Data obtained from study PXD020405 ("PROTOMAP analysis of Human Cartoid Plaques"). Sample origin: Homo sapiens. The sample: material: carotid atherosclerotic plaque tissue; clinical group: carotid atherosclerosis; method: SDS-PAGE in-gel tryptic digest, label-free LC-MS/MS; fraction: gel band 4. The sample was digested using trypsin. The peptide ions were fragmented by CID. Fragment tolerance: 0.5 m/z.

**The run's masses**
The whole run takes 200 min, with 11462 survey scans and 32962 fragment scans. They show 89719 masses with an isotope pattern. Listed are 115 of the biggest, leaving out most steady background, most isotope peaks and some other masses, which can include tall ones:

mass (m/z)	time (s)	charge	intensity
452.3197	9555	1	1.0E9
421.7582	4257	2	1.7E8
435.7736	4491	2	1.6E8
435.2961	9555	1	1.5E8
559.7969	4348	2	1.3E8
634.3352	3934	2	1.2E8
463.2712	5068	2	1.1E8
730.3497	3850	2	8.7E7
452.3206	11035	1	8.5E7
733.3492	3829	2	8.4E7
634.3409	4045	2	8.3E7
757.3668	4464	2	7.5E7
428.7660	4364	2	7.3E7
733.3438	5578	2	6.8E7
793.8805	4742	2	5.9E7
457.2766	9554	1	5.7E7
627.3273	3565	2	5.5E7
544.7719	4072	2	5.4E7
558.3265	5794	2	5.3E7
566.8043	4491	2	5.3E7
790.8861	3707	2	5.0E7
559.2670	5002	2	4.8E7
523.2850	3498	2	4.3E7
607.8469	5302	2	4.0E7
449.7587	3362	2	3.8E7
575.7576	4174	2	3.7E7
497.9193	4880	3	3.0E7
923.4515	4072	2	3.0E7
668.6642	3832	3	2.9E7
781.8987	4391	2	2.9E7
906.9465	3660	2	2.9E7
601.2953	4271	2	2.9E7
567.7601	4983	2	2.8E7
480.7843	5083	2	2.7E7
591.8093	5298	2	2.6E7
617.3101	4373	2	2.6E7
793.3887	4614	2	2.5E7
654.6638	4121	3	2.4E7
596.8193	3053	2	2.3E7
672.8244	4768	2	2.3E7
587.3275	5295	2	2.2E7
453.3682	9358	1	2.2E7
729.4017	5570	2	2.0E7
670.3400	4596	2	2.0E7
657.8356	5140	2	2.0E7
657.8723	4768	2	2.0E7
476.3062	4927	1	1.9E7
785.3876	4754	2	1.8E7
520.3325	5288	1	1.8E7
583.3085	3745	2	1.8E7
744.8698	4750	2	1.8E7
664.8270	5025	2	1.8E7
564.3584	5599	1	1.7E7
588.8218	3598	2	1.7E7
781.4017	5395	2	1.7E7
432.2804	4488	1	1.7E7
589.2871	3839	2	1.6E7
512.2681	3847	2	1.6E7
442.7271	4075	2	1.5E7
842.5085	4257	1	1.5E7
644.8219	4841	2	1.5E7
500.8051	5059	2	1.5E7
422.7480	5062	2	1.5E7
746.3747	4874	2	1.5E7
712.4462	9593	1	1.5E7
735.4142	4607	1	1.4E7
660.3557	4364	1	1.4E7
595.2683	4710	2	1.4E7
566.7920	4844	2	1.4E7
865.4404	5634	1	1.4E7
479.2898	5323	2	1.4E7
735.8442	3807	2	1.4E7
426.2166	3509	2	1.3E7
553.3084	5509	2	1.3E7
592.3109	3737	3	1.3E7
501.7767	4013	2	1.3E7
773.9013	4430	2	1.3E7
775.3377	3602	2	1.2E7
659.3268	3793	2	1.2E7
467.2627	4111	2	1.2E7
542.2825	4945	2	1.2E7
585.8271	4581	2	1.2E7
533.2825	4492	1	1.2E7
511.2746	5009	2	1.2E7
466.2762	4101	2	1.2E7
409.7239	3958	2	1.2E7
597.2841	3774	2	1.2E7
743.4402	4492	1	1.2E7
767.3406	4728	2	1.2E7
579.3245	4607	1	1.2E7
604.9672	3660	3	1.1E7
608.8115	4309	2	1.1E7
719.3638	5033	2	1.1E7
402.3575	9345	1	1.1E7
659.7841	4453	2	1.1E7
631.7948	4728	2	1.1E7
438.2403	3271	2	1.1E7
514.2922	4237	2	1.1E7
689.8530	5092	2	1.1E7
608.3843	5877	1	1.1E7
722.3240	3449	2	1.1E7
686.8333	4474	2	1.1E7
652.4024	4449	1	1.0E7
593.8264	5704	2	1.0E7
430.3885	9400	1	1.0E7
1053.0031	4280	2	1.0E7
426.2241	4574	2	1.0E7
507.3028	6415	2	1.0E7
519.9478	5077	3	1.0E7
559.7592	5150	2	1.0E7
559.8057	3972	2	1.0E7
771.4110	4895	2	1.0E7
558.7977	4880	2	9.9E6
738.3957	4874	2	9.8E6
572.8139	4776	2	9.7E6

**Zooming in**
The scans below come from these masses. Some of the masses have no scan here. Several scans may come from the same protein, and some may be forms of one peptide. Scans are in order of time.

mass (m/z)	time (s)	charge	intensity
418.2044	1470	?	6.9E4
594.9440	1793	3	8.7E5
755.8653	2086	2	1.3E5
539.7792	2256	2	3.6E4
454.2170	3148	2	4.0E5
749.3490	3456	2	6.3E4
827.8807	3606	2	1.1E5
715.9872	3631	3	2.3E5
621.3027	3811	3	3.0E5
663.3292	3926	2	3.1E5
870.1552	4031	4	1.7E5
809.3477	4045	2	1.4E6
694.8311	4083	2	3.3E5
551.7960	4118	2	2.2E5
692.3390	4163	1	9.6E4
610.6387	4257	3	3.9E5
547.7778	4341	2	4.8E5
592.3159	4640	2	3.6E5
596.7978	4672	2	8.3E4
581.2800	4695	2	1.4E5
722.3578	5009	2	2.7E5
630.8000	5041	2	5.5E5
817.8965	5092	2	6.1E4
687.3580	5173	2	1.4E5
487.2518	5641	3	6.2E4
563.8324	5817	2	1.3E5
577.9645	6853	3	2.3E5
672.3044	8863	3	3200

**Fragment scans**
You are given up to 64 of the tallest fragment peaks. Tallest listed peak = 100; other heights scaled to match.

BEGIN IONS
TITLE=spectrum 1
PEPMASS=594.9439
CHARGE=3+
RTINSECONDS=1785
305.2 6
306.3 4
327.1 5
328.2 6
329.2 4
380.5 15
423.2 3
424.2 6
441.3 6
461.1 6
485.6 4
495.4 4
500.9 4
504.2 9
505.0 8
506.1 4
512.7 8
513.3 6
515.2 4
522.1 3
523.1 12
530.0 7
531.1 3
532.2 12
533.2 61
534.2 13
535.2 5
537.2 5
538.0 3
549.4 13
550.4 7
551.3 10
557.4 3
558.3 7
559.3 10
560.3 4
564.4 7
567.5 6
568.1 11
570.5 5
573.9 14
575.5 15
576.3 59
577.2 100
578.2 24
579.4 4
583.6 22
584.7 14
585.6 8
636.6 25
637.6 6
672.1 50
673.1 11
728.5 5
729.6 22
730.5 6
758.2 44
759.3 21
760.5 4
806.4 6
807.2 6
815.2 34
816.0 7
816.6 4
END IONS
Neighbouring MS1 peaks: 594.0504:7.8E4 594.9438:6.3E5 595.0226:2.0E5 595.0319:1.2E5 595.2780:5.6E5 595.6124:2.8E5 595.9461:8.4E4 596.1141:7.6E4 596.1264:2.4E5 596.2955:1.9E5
Call: GPNGDAGRP(+15.99)GEP(+15.99)GLM(+15.99)GPR (prob. 30%)
Protein: Collagen alpha-2(I) chain (COL1A2, P08123), if the peptide is right
Ion assignments:
380.5	y7++
441.3	b5+
512.7	b11++
551.3	b7-H2O+
576.3	y17+++
636.6	y12++
672.1	y13++
729.6	y14++
758.2	y15++
815.2	y16++

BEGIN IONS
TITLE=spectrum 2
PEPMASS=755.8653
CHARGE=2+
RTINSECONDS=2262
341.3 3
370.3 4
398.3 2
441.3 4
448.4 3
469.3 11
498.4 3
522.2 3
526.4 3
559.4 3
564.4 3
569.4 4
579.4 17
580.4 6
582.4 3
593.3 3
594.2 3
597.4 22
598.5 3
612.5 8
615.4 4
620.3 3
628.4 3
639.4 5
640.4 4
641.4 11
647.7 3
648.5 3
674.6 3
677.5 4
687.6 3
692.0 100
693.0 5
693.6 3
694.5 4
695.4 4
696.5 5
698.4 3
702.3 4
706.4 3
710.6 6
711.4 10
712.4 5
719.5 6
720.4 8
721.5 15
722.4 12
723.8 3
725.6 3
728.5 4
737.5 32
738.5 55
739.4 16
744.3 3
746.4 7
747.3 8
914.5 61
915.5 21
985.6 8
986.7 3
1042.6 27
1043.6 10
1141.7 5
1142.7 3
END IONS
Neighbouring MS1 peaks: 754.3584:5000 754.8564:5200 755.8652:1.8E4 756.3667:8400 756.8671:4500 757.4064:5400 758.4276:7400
Call: GAP(+15.99)GAVGAP(+15.99)GPAGATGDR (prob. 40%)
Protein: Collagen alpha-2(I) chain (COL1A2, P08123), if the peptide is right
Ion assignments:
370.3	b5+
441.3	a6+
448.4	y4+
469.3	b6+
498.4	a7+
526.4	b7+
559.4	y6-NH3+
569.4	a8+
579.4	b8-H2O+
580.4	b8-H2O+ iso1
597.4	b8+
598.5	b8+ iso1
692.0	y16++
710.6	b9+
914.5	y10+
915.5	y10+ iso1
985.6	y11+
986.7	y11+ iso1
1042.6	y12+
1043.6	y12+ iso1
1141.7	y13+
1142.7	y13+ iso1

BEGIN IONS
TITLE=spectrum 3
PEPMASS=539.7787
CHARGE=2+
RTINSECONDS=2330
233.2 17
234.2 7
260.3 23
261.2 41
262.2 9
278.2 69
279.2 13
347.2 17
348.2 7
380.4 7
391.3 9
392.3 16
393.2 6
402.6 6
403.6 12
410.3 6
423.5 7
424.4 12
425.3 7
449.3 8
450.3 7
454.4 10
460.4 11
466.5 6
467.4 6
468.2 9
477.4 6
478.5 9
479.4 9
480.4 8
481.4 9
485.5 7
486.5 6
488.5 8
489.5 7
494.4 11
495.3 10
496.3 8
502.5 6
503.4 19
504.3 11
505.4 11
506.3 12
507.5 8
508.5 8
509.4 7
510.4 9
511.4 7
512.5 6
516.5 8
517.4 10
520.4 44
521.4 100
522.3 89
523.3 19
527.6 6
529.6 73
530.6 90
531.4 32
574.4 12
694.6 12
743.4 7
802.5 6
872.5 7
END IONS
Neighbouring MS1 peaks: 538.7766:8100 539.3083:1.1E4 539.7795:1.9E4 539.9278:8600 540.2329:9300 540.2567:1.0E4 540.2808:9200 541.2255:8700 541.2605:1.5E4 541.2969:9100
Call: unassigned

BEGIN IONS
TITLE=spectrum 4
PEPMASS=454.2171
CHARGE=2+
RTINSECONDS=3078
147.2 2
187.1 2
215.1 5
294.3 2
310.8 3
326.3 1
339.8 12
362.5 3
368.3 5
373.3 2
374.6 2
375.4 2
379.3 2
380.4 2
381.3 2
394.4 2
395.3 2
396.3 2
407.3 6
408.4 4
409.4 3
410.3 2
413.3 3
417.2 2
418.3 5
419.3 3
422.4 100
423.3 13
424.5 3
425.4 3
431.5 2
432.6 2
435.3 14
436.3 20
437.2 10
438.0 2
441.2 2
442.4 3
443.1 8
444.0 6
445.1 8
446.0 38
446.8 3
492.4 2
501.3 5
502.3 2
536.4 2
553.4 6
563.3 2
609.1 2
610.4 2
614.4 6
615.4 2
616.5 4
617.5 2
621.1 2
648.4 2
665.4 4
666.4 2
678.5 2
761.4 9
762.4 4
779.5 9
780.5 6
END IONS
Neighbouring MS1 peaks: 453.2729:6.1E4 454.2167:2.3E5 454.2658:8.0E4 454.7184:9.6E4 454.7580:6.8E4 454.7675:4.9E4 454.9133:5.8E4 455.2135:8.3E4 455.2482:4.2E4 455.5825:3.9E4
Call: AGNEYPTR (prob. 98%)
Protein: Homeobox protein Nkx-6.3 (NKX6-3, A6NJ46)
Ion assignments:
215.1	a3+
536.4	y4+
614.4	b6-H2O+
615.4	b6-H2O+ iso1
665.4	y5+
666.4	y5+ iso1
761.4	y6-H2O+
779.5	y6+
780.5	y6+ iso1

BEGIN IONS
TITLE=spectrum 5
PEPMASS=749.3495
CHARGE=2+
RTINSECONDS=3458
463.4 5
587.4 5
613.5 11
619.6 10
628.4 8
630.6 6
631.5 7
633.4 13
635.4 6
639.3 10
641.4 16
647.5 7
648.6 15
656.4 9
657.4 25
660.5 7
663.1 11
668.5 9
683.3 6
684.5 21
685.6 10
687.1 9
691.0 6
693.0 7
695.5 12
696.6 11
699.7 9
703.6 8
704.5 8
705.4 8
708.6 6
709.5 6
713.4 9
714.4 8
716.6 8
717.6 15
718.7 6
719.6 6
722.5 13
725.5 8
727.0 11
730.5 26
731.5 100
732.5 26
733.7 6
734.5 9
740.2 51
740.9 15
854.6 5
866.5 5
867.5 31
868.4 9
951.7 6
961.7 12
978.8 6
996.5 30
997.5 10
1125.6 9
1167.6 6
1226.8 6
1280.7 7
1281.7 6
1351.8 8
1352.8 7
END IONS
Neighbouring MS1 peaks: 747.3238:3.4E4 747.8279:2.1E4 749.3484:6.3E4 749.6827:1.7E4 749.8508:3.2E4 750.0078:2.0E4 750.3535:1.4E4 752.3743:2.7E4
Call: no peptide assigned

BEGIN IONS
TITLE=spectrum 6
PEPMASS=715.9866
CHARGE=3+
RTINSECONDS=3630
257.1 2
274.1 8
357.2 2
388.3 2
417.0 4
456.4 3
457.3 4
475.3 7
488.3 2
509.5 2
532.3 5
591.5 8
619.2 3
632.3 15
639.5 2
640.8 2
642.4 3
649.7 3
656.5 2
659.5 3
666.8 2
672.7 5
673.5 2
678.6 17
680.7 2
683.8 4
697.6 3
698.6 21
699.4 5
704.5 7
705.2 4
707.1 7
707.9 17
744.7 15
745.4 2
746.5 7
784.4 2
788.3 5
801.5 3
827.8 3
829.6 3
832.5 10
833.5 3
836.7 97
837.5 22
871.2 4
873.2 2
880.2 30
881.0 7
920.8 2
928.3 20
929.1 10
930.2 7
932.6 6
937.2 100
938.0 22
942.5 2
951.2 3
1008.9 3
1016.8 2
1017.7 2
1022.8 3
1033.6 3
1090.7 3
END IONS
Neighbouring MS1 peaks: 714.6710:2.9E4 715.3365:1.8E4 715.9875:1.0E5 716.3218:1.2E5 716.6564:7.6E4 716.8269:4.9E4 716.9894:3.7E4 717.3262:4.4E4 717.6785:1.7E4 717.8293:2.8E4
Call: LC(+57.02)NSPSPQMNGKPC(+57.02)E(+14.02)GEAR (prob. 50%) / LC(+57.02)NSPSPQMNGKPC(+57.02)EGE(+14.02)AR (prob. 30%)
Localization is not certain.
Protein: Thrombospondin-1 (THBS1, P07996)
Ion assignments (first sequence):
274.1	b2+
388.3	b3+
457.3	b4-H2O+
475.3	b4+
509.5	y9++
678.6	y18+++
744.7	y13++
832.5	y7+
833.5	y7+ iso1
836.7	y15++
880.2	y16++
928.3	y17-H2O++
937.2	y17++

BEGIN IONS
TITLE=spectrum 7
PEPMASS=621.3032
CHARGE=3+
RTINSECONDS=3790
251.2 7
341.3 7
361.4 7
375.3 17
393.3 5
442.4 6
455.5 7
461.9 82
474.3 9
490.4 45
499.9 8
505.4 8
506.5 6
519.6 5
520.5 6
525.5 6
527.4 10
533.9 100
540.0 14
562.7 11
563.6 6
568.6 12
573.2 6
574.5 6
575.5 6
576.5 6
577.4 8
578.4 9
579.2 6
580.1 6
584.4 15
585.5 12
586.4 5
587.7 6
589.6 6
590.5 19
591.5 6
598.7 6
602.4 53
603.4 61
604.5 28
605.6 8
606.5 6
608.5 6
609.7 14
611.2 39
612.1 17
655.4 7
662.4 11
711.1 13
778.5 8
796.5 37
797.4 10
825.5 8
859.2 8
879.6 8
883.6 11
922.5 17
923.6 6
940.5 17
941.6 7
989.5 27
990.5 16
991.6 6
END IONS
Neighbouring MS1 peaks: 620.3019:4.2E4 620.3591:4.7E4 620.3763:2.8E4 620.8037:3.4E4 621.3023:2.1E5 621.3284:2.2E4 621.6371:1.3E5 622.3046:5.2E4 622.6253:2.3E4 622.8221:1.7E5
Call: TGP(+15.99)P(+15.99)GPSGISGPP(+15.99)GPP(+15.99)GP(+15.99)AGK (prob. 15%) / TGP(+15.99)P(+15.99)GPSGISGPP(+15.99)GP(+15.99)P(+15.99)GPAGK (prob. 10%)
Localization is not certain.
Protein: Collagen alpha-2(I) chain (COL1A2, P08123), if the peptide is right
Ion assignments (first sequence):
461.9	y10++
490.4	y11++
533.9	y12++
590.5	y13++
655.4	y7+
662.4	y15++
711.1	y16++
778.5	b9-H2O+
796.5	b9+
797.4	b9+ iso1
825.5	y9+
883.6	b10+
922.5	y10+
923.6	y10+ iso1
940.5	b11+
941.6	b11+ iso1

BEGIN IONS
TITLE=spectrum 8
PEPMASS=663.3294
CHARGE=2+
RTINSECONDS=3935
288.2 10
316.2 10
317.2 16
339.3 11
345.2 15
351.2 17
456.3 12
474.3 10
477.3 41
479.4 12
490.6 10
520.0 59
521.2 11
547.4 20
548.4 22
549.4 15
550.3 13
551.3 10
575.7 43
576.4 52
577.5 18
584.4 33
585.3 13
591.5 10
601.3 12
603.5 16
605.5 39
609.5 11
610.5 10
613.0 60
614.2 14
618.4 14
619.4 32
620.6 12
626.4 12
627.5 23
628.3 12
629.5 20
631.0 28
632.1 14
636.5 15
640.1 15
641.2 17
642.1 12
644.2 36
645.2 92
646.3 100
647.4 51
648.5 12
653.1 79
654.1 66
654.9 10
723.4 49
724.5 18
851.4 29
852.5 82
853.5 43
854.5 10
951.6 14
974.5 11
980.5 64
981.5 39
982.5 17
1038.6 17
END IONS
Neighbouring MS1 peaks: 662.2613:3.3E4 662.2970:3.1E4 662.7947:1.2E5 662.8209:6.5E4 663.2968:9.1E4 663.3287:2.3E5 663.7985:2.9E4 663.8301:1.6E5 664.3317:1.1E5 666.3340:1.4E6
Call: TGESVEFVC(+57.02)K(+14.02)R (prob. 60%) / TGESVEFVC(+57.02)KR(+14.02) (prob. 30%)
Localization is not certain.
Protein: Complement factor H (CFH, P08603)
Ion assignments (first sequence):
288.2	b3+
317.2	y2+
456.3	b5-H2O+
474.3	b5+
477.3	y3+
520.0	y8++
576.4	y4+
577.5	y4+ iso1
584.4	y9++
603.5	b6+
613.0	y10++
723.4	y5+
724.5	y5+ iso1
852.5	y6+
853.5	y6+ iso1
951.6	y7+
1038.6	y8+

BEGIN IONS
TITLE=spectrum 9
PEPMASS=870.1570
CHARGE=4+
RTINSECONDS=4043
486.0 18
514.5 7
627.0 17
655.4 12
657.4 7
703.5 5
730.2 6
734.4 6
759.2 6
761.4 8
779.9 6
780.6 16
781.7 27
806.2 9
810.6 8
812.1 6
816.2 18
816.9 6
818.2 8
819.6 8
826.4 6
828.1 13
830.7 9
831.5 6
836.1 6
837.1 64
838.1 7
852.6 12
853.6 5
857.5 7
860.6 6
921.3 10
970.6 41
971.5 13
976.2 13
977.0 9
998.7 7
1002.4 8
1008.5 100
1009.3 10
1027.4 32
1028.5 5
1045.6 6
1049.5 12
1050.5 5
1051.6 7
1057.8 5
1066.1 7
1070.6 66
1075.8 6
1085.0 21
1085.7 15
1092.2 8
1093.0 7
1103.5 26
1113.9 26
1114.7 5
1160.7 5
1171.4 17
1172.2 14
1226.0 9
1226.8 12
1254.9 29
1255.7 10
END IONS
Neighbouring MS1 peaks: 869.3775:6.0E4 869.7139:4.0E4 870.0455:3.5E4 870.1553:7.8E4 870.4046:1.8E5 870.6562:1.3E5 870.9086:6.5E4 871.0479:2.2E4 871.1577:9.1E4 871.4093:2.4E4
Call: GLVGEP(+15.99)GP(+15.99)AGSKGESGNKGEP(+15.99)GSAGPQGPP(+15.99)GPSGEEGK (prob. 60%) / GLVGEP(+15.99)GP(+15.99)AGSKGESGNKGEP(+15.99)GSAGPQGP(+15.99)PGPSGEEGK (prob. 10%)
Localization is not certain.
Protein: Collagen alpha-2(I) chain (COL1A2, P08123), if the peptide is right
Ion assignments (first sequence):
486.0	y10++
627.0	y13++
655.4	y14++
703.5	y7+
734.4	y16++
780.6	y25+++
828.1	b18++
837.1	b28+++
921.3	b20++
970.6	y10+
971.5	y10+ iso1
1008.5	y33+++
1027.4	y11+
1028.5	y11+ iso1
1049.5	b23++ or b35+++
1070.6	y35+++
1085.0	b24++
1103.5	y36+++
1113.9	b25++
1226.0	b27++
1254.9	b28++

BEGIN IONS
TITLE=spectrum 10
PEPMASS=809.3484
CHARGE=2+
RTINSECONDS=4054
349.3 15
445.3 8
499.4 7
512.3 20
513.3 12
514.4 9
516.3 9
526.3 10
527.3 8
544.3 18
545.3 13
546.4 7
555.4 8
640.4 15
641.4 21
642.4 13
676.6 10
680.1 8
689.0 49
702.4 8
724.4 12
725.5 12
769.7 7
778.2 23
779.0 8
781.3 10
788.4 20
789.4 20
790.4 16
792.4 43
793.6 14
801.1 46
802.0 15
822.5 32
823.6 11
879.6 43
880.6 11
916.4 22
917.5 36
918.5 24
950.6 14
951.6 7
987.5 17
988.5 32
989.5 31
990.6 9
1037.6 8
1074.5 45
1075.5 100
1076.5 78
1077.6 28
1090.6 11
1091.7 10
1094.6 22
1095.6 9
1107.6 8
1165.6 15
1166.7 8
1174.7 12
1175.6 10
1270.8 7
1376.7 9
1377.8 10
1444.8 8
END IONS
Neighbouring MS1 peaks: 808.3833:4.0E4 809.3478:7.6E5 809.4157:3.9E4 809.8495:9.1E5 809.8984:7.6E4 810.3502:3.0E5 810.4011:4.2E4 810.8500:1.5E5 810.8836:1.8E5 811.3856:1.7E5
Call: LESDVSAQM(+15.99)EYC(+57.02)R(+14.02) (prob. 70%) / LESDVSAQM(+15.99)E(+14.02)YC(+57.02)R (prob. 20%)
Localization is not certain.
Protein: Fibrinogen beta chain (FGB, P02675)
Ion assignments (first sequence):
349.3	y2+
445.3	b4+
512.3	y3+
516.3	a5+
526.3	b5-H2O+
544.3	b5+
641.4	y4+
702.4	b7+
788.4	y5+
916.4	y6+
987.5	y7+
1074.5	y8+
1270.8	y10-H2O+

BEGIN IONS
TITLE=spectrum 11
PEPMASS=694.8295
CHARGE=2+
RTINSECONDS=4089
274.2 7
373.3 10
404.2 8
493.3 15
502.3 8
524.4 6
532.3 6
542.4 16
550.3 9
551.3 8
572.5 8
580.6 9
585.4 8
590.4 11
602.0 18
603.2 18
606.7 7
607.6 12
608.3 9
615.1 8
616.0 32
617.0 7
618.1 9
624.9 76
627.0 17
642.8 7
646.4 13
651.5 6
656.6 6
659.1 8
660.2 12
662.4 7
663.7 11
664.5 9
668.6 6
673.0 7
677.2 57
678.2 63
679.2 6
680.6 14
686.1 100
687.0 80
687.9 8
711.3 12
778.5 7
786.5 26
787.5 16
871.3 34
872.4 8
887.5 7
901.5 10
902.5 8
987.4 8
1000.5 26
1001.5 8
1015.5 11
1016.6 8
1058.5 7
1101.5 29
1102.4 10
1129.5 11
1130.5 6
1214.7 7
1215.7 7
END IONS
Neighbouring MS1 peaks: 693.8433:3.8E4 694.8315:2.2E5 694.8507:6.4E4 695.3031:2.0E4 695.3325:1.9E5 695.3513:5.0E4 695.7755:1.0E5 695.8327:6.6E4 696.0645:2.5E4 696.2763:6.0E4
Call: GTSQNDP(+15.99)NWVVR (prob. 60%) / GTSQNDPNW(+15.99)VVR (prob. 15%)
Localization is not certain.
Protein: Thrombospondin-1 (THBS1, P07996), if the peptide is right
Ion assignments (first sequence):
274.2	y2+
373.3	y3+
542.4	y4-NH3+
572.5	y9++
585.4	b6-H2O+
616.0	y10++
686.1	precursor-H2O++
786.5	y6+
787.5	y6+ iso1
901.5	y7+
1015.5	y8+
1214.7	b11+

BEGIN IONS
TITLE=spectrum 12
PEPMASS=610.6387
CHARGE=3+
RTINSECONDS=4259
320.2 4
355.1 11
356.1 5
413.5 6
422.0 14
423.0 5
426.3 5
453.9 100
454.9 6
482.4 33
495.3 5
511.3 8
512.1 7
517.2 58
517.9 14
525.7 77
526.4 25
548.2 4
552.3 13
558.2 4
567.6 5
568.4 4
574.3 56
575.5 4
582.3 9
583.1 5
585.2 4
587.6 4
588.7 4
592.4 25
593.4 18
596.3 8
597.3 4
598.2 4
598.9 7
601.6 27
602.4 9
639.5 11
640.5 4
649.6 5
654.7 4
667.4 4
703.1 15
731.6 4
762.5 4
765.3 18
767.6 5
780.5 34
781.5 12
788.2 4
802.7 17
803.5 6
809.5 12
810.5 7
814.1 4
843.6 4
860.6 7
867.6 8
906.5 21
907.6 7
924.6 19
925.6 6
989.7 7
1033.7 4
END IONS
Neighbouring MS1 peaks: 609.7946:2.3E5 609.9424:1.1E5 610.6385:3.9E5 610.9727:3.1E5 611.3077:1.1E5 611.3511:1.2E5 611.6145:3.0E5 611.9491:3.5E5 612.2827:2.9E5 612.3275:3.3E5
Call: TGPP(+15.99)GPSGISGPP(+15.99)GPP(+15.99)GPAGK (prob. 45%) / TGPP(+15.99)GPSGISGPP(+15.99)GP(+15.99)PGPAGK (prob. 25%)
Localization is not certain.
Protein: Collagen alpha-2(I) chain (COL1A2, P08123), if the peptide is right
Ion assignments (first sequence):
426.3	b5+
453.9	y10++
482.4	y11++
525.7	y12++
582.3	y13++ or a7+
592.4	b7-H2O+
639.5	y7+
640.5	y7+ iso1
667.4	b8+
703.1	y16++
731.6	y17++
762.5	b9-H2O+
780.5	b9+
781.5	b9+ iso1
809.5	y9+
810.5	y9+ iso1
867.6	b10+
906.5	y10+
907.6	y10+ iso1
924.6	b11+
925.6	b11+ iso1

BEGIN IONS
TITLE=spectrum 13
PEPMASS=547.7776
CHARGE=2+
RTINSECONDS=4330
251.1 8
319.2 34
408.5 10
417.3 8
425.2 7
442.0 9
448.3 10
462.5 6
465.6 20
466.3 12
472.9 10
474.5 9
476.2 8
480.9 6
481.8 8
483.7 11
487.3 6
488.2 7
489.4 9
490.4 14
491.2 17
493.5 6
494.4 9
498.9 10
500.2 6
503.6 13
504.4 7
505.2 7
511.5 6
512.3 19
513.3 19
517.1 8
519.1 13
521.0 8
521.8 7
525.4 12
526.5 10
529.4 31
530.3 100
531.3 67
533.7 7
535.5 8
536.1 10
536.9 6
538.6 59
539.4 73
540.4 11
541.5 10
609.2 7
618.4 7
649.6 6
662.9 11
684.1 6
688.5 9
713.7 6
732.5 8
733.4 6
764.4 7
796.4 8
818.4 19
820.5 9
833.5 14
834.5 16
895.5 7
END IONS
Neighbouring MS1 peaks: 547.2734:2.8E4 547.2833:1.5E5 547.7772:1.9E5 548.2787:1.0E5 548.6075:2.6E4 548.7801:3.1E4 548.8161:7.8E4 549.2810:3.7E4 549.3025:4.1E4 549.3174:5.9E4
Call: unassigned

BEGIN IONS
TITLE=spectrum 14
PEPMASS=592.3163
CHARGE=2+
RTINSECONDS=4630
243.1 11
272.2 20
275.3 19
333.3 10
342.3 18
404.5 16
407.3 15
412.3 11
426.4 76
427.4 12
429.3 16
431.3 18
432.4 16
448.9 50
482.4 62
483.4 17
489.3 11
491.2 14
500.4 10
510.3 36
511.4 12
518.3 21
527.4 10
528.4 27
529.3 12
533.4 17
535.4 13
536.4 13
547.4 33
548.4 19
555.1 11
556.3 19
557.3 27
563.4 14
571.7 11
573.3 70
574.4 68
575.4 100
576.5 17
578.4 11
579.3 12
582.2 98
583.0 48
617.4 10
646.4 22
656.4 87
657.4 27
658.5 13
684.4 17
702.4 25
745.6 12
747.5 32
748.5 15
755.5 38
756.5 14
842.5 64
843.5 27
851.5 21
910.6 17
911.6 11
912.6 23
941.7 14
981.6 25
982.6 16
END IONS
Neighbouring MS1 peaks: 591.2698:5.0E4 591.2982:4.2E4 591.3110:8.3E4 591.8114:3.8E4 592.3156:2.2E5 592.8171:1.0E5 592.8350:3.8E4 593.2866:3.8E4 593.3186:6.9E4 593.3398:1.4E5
Call: GGQVSVC(+71.04)PLPR (prob. 90%)
Protein: Integrin alpha-M (ITGAM, P11215) (or a close relative)
Ion assignments:
243.1	b3+
272.2	y2+
342.3	b4+
412.3	b5-NH3+
429.3	b5+
482.4	y4+
483.4	y4+ iso1
510.3	b6-H2O+
511.4	b6-H2O+ iso1
528.4	b6+
529.3	b6+ iso1
535.4	y9++
656.4	y5+
657.4	y5+ iso1
684.4	b7-H2O+
702.4	b7+
755.5	y6+
756.5	y6+ iso1
842.5	y7+
843.5	y7+ iso1
912.6	b9+
941.7	y8+

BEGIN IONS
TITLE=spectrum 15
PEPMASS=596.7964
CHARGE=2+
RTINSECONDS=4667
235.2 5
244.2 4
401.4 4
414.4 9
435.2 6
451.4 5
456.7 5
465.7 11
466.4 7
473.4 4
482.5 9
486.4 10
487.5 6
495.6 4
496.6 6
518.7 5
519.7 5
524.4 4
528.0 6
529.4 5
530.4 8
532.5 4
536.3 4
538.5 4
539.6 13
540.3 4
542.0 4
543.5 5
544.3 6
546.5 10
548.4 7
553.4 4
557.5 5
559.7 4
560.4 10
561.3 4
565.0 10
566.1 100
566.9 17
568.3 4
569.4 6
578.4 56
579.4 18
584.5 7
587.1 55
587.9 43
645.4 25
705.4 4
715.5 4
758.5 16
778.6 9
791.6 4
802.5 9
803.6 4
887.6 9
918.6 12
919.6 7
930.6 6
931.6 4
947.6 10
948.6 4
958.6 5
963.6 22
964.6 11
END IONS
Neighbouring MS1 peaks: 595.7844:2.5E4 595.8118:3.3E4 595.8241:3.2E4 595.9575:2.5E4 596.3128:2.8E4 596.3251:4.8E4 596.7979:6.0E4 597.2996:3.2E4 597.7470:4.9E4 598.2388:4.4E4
Call: M(+15.99)SAEIN(+0.98)EIIR (prob. 60%)
Protein: Vinculin (VCL, P18206), if the peptide is right
Ion assignments:
235.2	b2+
401.4	y3+
435.2	b4+
530.4	y4+
548.4	b5+
645.4	y5+
758.5	y6+
887.6	y7+
958.6	y8+

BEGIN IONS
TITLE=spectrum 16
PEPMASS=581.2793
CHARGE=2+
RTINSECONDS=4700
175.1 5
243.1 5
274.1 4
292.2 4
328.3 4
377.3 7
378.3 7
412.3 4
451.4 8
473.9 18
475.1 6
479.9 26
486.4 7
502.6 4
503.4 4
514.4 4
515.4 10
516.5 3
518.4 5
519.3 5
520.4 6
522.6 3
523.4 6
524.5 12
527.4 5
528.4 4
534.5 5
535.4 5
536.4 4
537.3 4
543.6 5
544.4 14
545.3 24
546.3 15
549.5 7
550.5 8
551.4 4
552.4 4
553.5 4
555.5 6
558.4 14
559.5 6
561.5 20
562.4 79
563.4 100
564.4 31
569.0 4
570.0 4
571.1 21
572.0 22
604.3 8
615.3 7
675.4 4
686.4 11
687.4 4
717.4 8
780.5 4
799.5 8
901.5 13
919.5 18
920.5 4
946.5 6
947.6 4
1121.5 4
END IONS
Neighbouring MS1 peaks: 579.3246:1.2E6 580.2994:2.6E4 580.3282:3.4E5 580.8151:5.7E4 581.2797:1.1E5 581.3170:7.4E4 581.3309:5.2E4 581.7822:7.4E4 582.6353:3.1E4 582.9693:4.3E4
Call: unidentified

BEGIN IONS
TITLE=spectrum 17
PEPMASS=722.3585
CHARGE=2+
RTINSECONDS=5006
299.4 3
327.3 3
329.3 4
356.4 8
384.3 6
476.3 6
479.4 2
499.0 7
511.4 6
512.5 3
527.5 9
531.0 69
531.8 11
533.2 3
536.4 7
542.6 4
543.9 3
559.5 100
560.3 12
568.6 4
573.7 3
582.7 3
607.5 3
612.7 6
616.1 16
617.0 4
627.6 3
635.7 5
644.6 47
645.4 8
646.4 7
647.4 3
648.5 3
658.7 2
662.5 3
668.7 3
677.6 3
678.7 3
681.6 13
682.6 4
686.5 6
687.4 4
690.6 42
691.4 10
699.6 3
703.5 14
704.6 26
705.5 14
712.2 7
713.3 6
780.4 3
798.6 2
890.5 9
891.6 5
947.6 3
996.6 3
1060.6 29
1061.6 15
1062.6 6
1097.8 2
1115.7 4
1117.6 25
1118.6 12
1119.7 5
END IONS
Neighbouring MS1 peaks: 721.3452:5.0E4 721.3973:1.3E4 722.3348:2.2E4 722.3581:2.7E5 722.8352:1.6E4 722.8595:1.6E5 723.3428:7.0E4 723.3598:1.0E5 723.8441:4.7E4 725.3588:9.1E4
Call: GVGLGP(+15.99)GPM(+15.99)GLM(+15.99)GPR (prob. 55%) / GVGLGP(+15.99)GP(+15.99)MGLM(+15.99)GPR (prob. 20%)
Localization is not certain.
Protein: Collagen alpha-2(I) chain (COL1A2, P08123), if the peptide is right
Ion assignments (first sequence):
299.4	a4+
327.3	b4+
329.3	y3+
356.4	a5+
384.3	b5+
476.3	y4+
479.4	b6-H2O+
531.0	y10++
536.4	b7-H2O+
559.5	y11++
616.1	y12++
644.6	y13++
780.4	b9-H2O+
798.6	b9+
890.5	y8+
891.6	y8+ iso1
947.6	y9+
1060.6	y10+
1061.6	y10+ iso1
1115.7	b12+
1117.6	y11+
1118.6	y11+ iso1

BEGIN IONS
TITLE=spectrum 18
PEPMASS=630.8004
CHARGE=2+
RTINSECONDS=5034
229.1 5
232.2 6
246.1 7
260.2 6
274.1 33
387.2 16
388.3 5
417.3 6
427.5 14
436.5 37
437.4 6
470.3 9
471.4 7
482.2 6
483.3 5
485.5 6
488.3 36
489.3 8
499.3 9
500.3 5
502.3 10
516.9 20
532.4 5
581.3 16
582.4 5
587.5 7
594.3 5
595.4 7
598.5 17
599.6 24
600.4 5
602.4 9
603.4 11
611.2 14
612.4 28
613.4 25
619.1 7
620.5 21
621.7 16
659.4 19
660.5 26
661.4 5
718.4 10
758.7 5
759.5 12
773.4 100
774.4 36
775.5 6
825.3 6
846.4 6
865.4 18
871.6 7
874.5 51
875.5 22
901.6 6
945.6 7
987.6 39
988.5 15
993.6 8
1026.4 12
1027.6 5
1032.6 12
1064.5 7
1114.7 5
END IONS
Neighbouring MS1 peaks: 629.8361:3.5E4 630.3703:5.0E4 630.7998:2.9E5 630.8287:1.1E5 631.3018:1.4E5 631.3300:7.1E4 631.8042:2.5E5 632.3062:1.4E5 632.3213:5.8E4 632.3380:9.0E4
Call: SWITPC(+71.04)PEEK (prob. 75%)
Protein: Phosphatidylinositol-glycan-specific phospholipase D (GPLD1, P80108), if the peptide is right
Ion assignments:
246.1	a2+
274.1	b2+
387.2	b3+
470.3	b4-H2O+
488.3	b4+
489.3	b4+ iso1
502.3	y4+
587.5	y9++
659.4	y5-NH3+
759.5	b6+
773.4	y6+
774.4	y6+ iso1
874.5	y7+
875.5	y7+ iso1
987.6	y8+
988.5	y8+ iso1

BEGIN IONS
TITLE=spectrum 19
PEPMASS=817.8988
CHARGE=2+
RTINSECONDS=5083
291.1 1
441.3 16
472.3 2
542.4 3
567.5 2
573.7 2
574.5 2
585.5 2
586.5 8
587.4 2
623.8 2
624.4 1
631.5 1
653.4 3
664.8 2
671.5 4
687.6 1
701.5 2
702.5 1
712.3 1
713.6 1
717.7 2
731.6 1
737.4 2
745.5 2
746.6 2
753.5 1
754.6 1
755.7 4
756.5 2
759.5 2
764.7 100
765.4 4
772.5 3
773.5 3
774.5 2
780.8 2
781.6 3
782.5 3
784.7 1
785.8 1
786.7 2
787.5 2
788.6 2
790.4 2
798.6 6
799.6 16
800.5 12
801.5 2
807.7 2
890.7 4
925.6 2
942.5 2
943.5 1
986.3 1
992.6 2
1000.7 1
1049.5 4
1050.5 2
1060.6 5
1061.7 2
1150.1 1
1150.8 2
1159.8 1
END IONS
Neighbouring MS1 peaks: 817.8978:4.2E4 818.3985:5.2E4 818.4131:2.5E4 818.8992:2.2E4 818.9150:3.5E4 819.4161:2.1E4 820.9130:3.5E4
Call: TP(+15.99)C(+57.02)TVSC(+57.02)NIPVVSGK (prob. 25%)
Protein: Fibrinogen beta chain (FGB, P02675), if the peptide is right
Ion assignments:
472.3	y5-NH3+
586.5	y6+
587.4	y6+ iso1
1049.5	b9+
1050.5	b9+ iso1
1060.6	y10+
1061.7	y10+ iso1

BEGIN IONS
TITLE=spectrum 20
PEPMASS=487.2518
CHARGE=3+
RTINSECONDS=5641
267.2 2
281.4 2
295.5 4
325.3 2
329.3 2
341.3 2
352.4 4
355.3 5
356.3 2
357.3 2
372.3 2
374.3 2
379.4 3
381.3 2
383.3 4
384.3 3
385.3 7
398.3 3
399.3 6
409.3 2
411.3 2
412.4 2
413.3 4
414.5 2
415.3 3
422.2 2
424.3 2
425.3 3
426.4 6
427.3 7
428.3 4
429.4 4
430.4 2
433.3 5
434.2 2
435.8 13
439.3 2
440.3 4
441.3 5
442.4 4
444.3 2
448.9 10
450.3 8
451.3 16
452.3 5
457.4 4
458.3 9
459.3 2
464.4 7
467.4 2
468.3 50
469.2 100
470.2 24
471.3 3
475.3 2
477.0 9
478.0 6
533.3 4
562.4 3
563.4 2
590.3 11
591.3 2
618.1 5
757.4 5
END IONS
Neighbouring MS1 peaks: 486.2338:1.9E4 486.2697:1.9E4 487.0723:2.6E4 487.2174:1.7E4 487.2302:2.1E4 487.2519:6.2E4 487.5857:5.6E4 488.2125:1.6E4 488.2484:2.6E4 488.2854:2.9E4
Call: IADVTSGLIGGEDGR (prob. 90%)
Protein: Phosphatidylinositol-glycan-specific phospholipase D (GPLD1, P80108)
Ion assignments:
399.3	b4+
435.8	b9++
458.3	y4-H2O+
533.3	y5+
590.3	y6+
591.3	y6+ iso1
757.4	b8+

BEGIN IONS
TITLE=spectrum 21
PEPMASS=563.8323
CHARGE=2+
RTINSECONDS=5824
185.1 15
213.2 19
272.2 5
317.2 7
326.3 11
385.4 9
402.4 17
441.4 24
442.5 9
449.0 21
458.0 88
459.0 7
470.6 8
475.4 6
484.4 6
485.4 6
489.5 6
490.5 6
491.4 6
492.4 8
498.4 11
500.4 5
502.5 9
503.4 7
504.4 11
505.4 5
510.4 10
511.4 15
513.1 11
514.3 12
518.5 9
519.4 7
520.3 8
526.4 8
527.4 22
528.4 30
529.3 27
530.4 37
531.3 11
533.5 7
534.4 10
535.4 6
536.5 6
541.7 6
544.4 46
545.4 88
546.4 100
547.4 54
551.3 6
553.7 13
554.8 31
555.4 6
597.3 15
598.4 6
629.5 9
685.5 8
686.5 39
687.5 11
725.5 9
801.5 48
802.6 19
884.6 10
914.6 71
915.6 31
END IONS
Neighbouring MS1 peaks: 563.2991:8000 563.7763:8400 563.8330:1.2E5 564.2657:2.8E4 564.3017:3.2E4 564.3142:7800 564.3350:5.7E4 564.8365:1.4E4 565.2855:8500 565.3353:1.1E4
Call: NVQVSTLPLR (prob. 60%)
Protein: Isoform 4 of E3 ubiquitin-protein ligase TRIM9 (TRIM9, Q9C026-4), if the peptide is right
Ion assignments:
385.4	y3+
441.4	b4+
442.5	b4+ iso1
498.4	y4+
500.4	a5+
510.4	b5-H2O+
511.4	b5-NH3+
528.4	b5+
554.8	precursor-H2O++
629.5	b6+
686.5	y6+
687.5	y6+ iso1
725.5	b7-NH3+

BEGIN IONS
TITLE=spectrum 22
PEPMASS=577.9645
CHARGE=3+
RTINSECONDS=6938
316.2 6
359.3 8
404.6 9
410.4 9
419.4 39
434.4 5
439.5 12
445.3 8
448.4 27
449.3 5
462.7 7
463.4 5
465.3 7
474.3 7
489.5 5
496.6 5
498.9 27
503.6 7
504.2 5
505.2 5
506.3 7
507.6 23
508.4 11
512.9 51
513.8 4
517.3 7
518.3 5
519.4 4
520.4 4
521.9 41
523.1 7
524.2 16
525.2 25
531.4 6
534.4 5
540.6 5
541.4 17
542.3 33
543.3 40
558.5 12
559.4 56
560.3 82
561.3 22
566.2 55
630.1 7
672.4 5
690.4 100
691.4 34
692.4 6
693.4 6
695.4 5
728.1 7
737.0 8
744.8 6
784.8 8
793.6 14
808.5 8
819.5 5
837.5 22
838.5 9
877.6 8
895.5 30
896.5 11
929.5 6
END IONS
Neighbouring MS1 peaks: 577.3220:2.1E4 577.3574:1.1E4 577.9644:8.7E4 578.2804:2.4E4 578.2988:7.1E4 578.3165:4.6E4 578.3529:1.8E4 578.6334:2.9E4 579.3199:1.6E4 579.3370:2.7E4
Call: not identified

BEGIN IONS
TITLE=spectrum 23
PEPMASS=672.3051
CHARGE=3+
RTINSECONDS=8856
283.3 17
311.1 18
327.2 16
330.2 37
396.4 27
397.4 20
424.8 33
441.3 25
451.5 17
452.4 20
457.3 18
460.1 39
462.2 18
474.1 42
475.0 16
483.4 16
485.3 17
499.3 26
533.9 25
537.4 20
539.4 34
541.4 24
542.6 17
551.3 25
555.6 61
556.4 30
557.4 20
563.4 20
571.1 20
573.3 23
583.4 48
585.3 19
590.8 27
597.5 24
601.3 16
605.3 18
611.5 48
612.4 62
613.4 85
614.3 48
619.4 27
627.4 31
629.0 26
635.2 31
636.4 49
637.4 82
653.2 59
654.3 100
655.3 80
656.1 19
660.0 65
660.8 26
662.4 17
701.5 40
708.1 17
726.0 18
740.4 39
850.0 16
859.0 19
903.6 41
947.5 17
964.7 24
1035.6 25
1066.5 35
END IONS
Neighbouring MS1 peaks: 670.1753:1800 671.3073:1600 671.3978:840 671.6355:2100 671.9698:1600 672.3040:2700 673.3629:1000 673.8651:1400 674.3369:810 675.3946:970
Call: no confident match

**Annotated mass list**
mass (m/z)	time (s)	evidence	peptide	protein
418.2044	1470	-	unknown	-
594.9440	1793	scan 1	GPNGDAGRP(+15.99)GEP(+15.99)GLM(+15.99)GPR (only a guess)	COL1A2, if the peptide is right
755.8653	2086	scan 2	GAP(+15.99)GAVGAP(+15.99)GPAGATGDR (only a guess)	COL1A2, if the peptide is right
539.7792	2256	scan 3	unknown	-
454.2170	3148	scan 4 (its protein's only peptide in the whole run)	AGNEYPTR	NKX6-3 (rests on one peptide)
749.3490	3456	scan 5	unknown	-
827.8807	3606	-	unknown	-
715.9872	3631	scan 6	LC(+57.02)NSPSPQMNGKPC(+57.02)E(+14.02)GEAR (site uncertain)	THBS1
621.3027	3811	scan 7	TGP(+15.99)P(+15.99)GPSGISGPP(+15.99)GPP(+15.99)GP(+15.99)AGK (only a guess)	COL1A2, if the peptide is right
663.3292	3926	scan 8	TGESVEFVC(+57.02)K(+14.02)R (site uncertain)	CFH
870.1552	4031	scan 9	GLVGEP(+15.99)GP(+15.99)AGSKGESGNKGEP(+15.99)GSAGPQGPP(+15.99)GPSGEEGK (uncertain)	COL1A2, if the peptide is right
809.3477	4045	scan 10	LESDVSAQM(+15.99)EYC(+57.02)R(+14.02) (site uncertain)	FGB
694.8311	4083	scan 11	GTSQNDP(+15.99)NWVVR (uncertain)	THBS1, if the peptide is right
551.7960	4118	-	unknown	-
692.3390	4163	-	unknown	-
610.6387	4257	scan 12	TGPP(+15.99)GPSGISGPP(+15.99)GPP(+15.99)GPAGK (only a guess)	COL1A2, if the peptide is right
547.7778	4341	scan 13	unknown	-
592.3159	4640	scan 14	GGQVSVC(+71.04)PLPR	ITGAM (or a close relative)
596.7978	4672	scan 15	M(+15.99)SAEIN(+0.98)EIIR (uncertain)	VCL, if the peptide is right
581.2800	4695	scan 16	unknown	-
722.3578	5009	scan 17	GVGLGP(+15.99)GPM(+15.99)GLM(+15.99)GPR (uncertain)	COL1A2, if the peptide is right
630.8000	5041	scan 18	SWITPC(+71.04)PEEK (uncertain)	GPLD1, if the peptide is right
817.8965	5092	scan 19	TP(+15.99)C(+57.02)TVSC(+57.02)NIPVVSGK (only a guess)	FGB, if the peptide is right
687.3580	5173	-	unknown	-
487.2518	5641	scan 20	IADVTSGLIGGEDGR	GPLD1
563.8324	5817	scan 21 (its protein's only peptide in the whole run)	NVQVSTLPLR (uncertain)	TRIM9, if the peptide is right (rests on one peptide)
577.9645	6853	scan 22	unknown	-
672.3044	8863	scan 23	unknown	-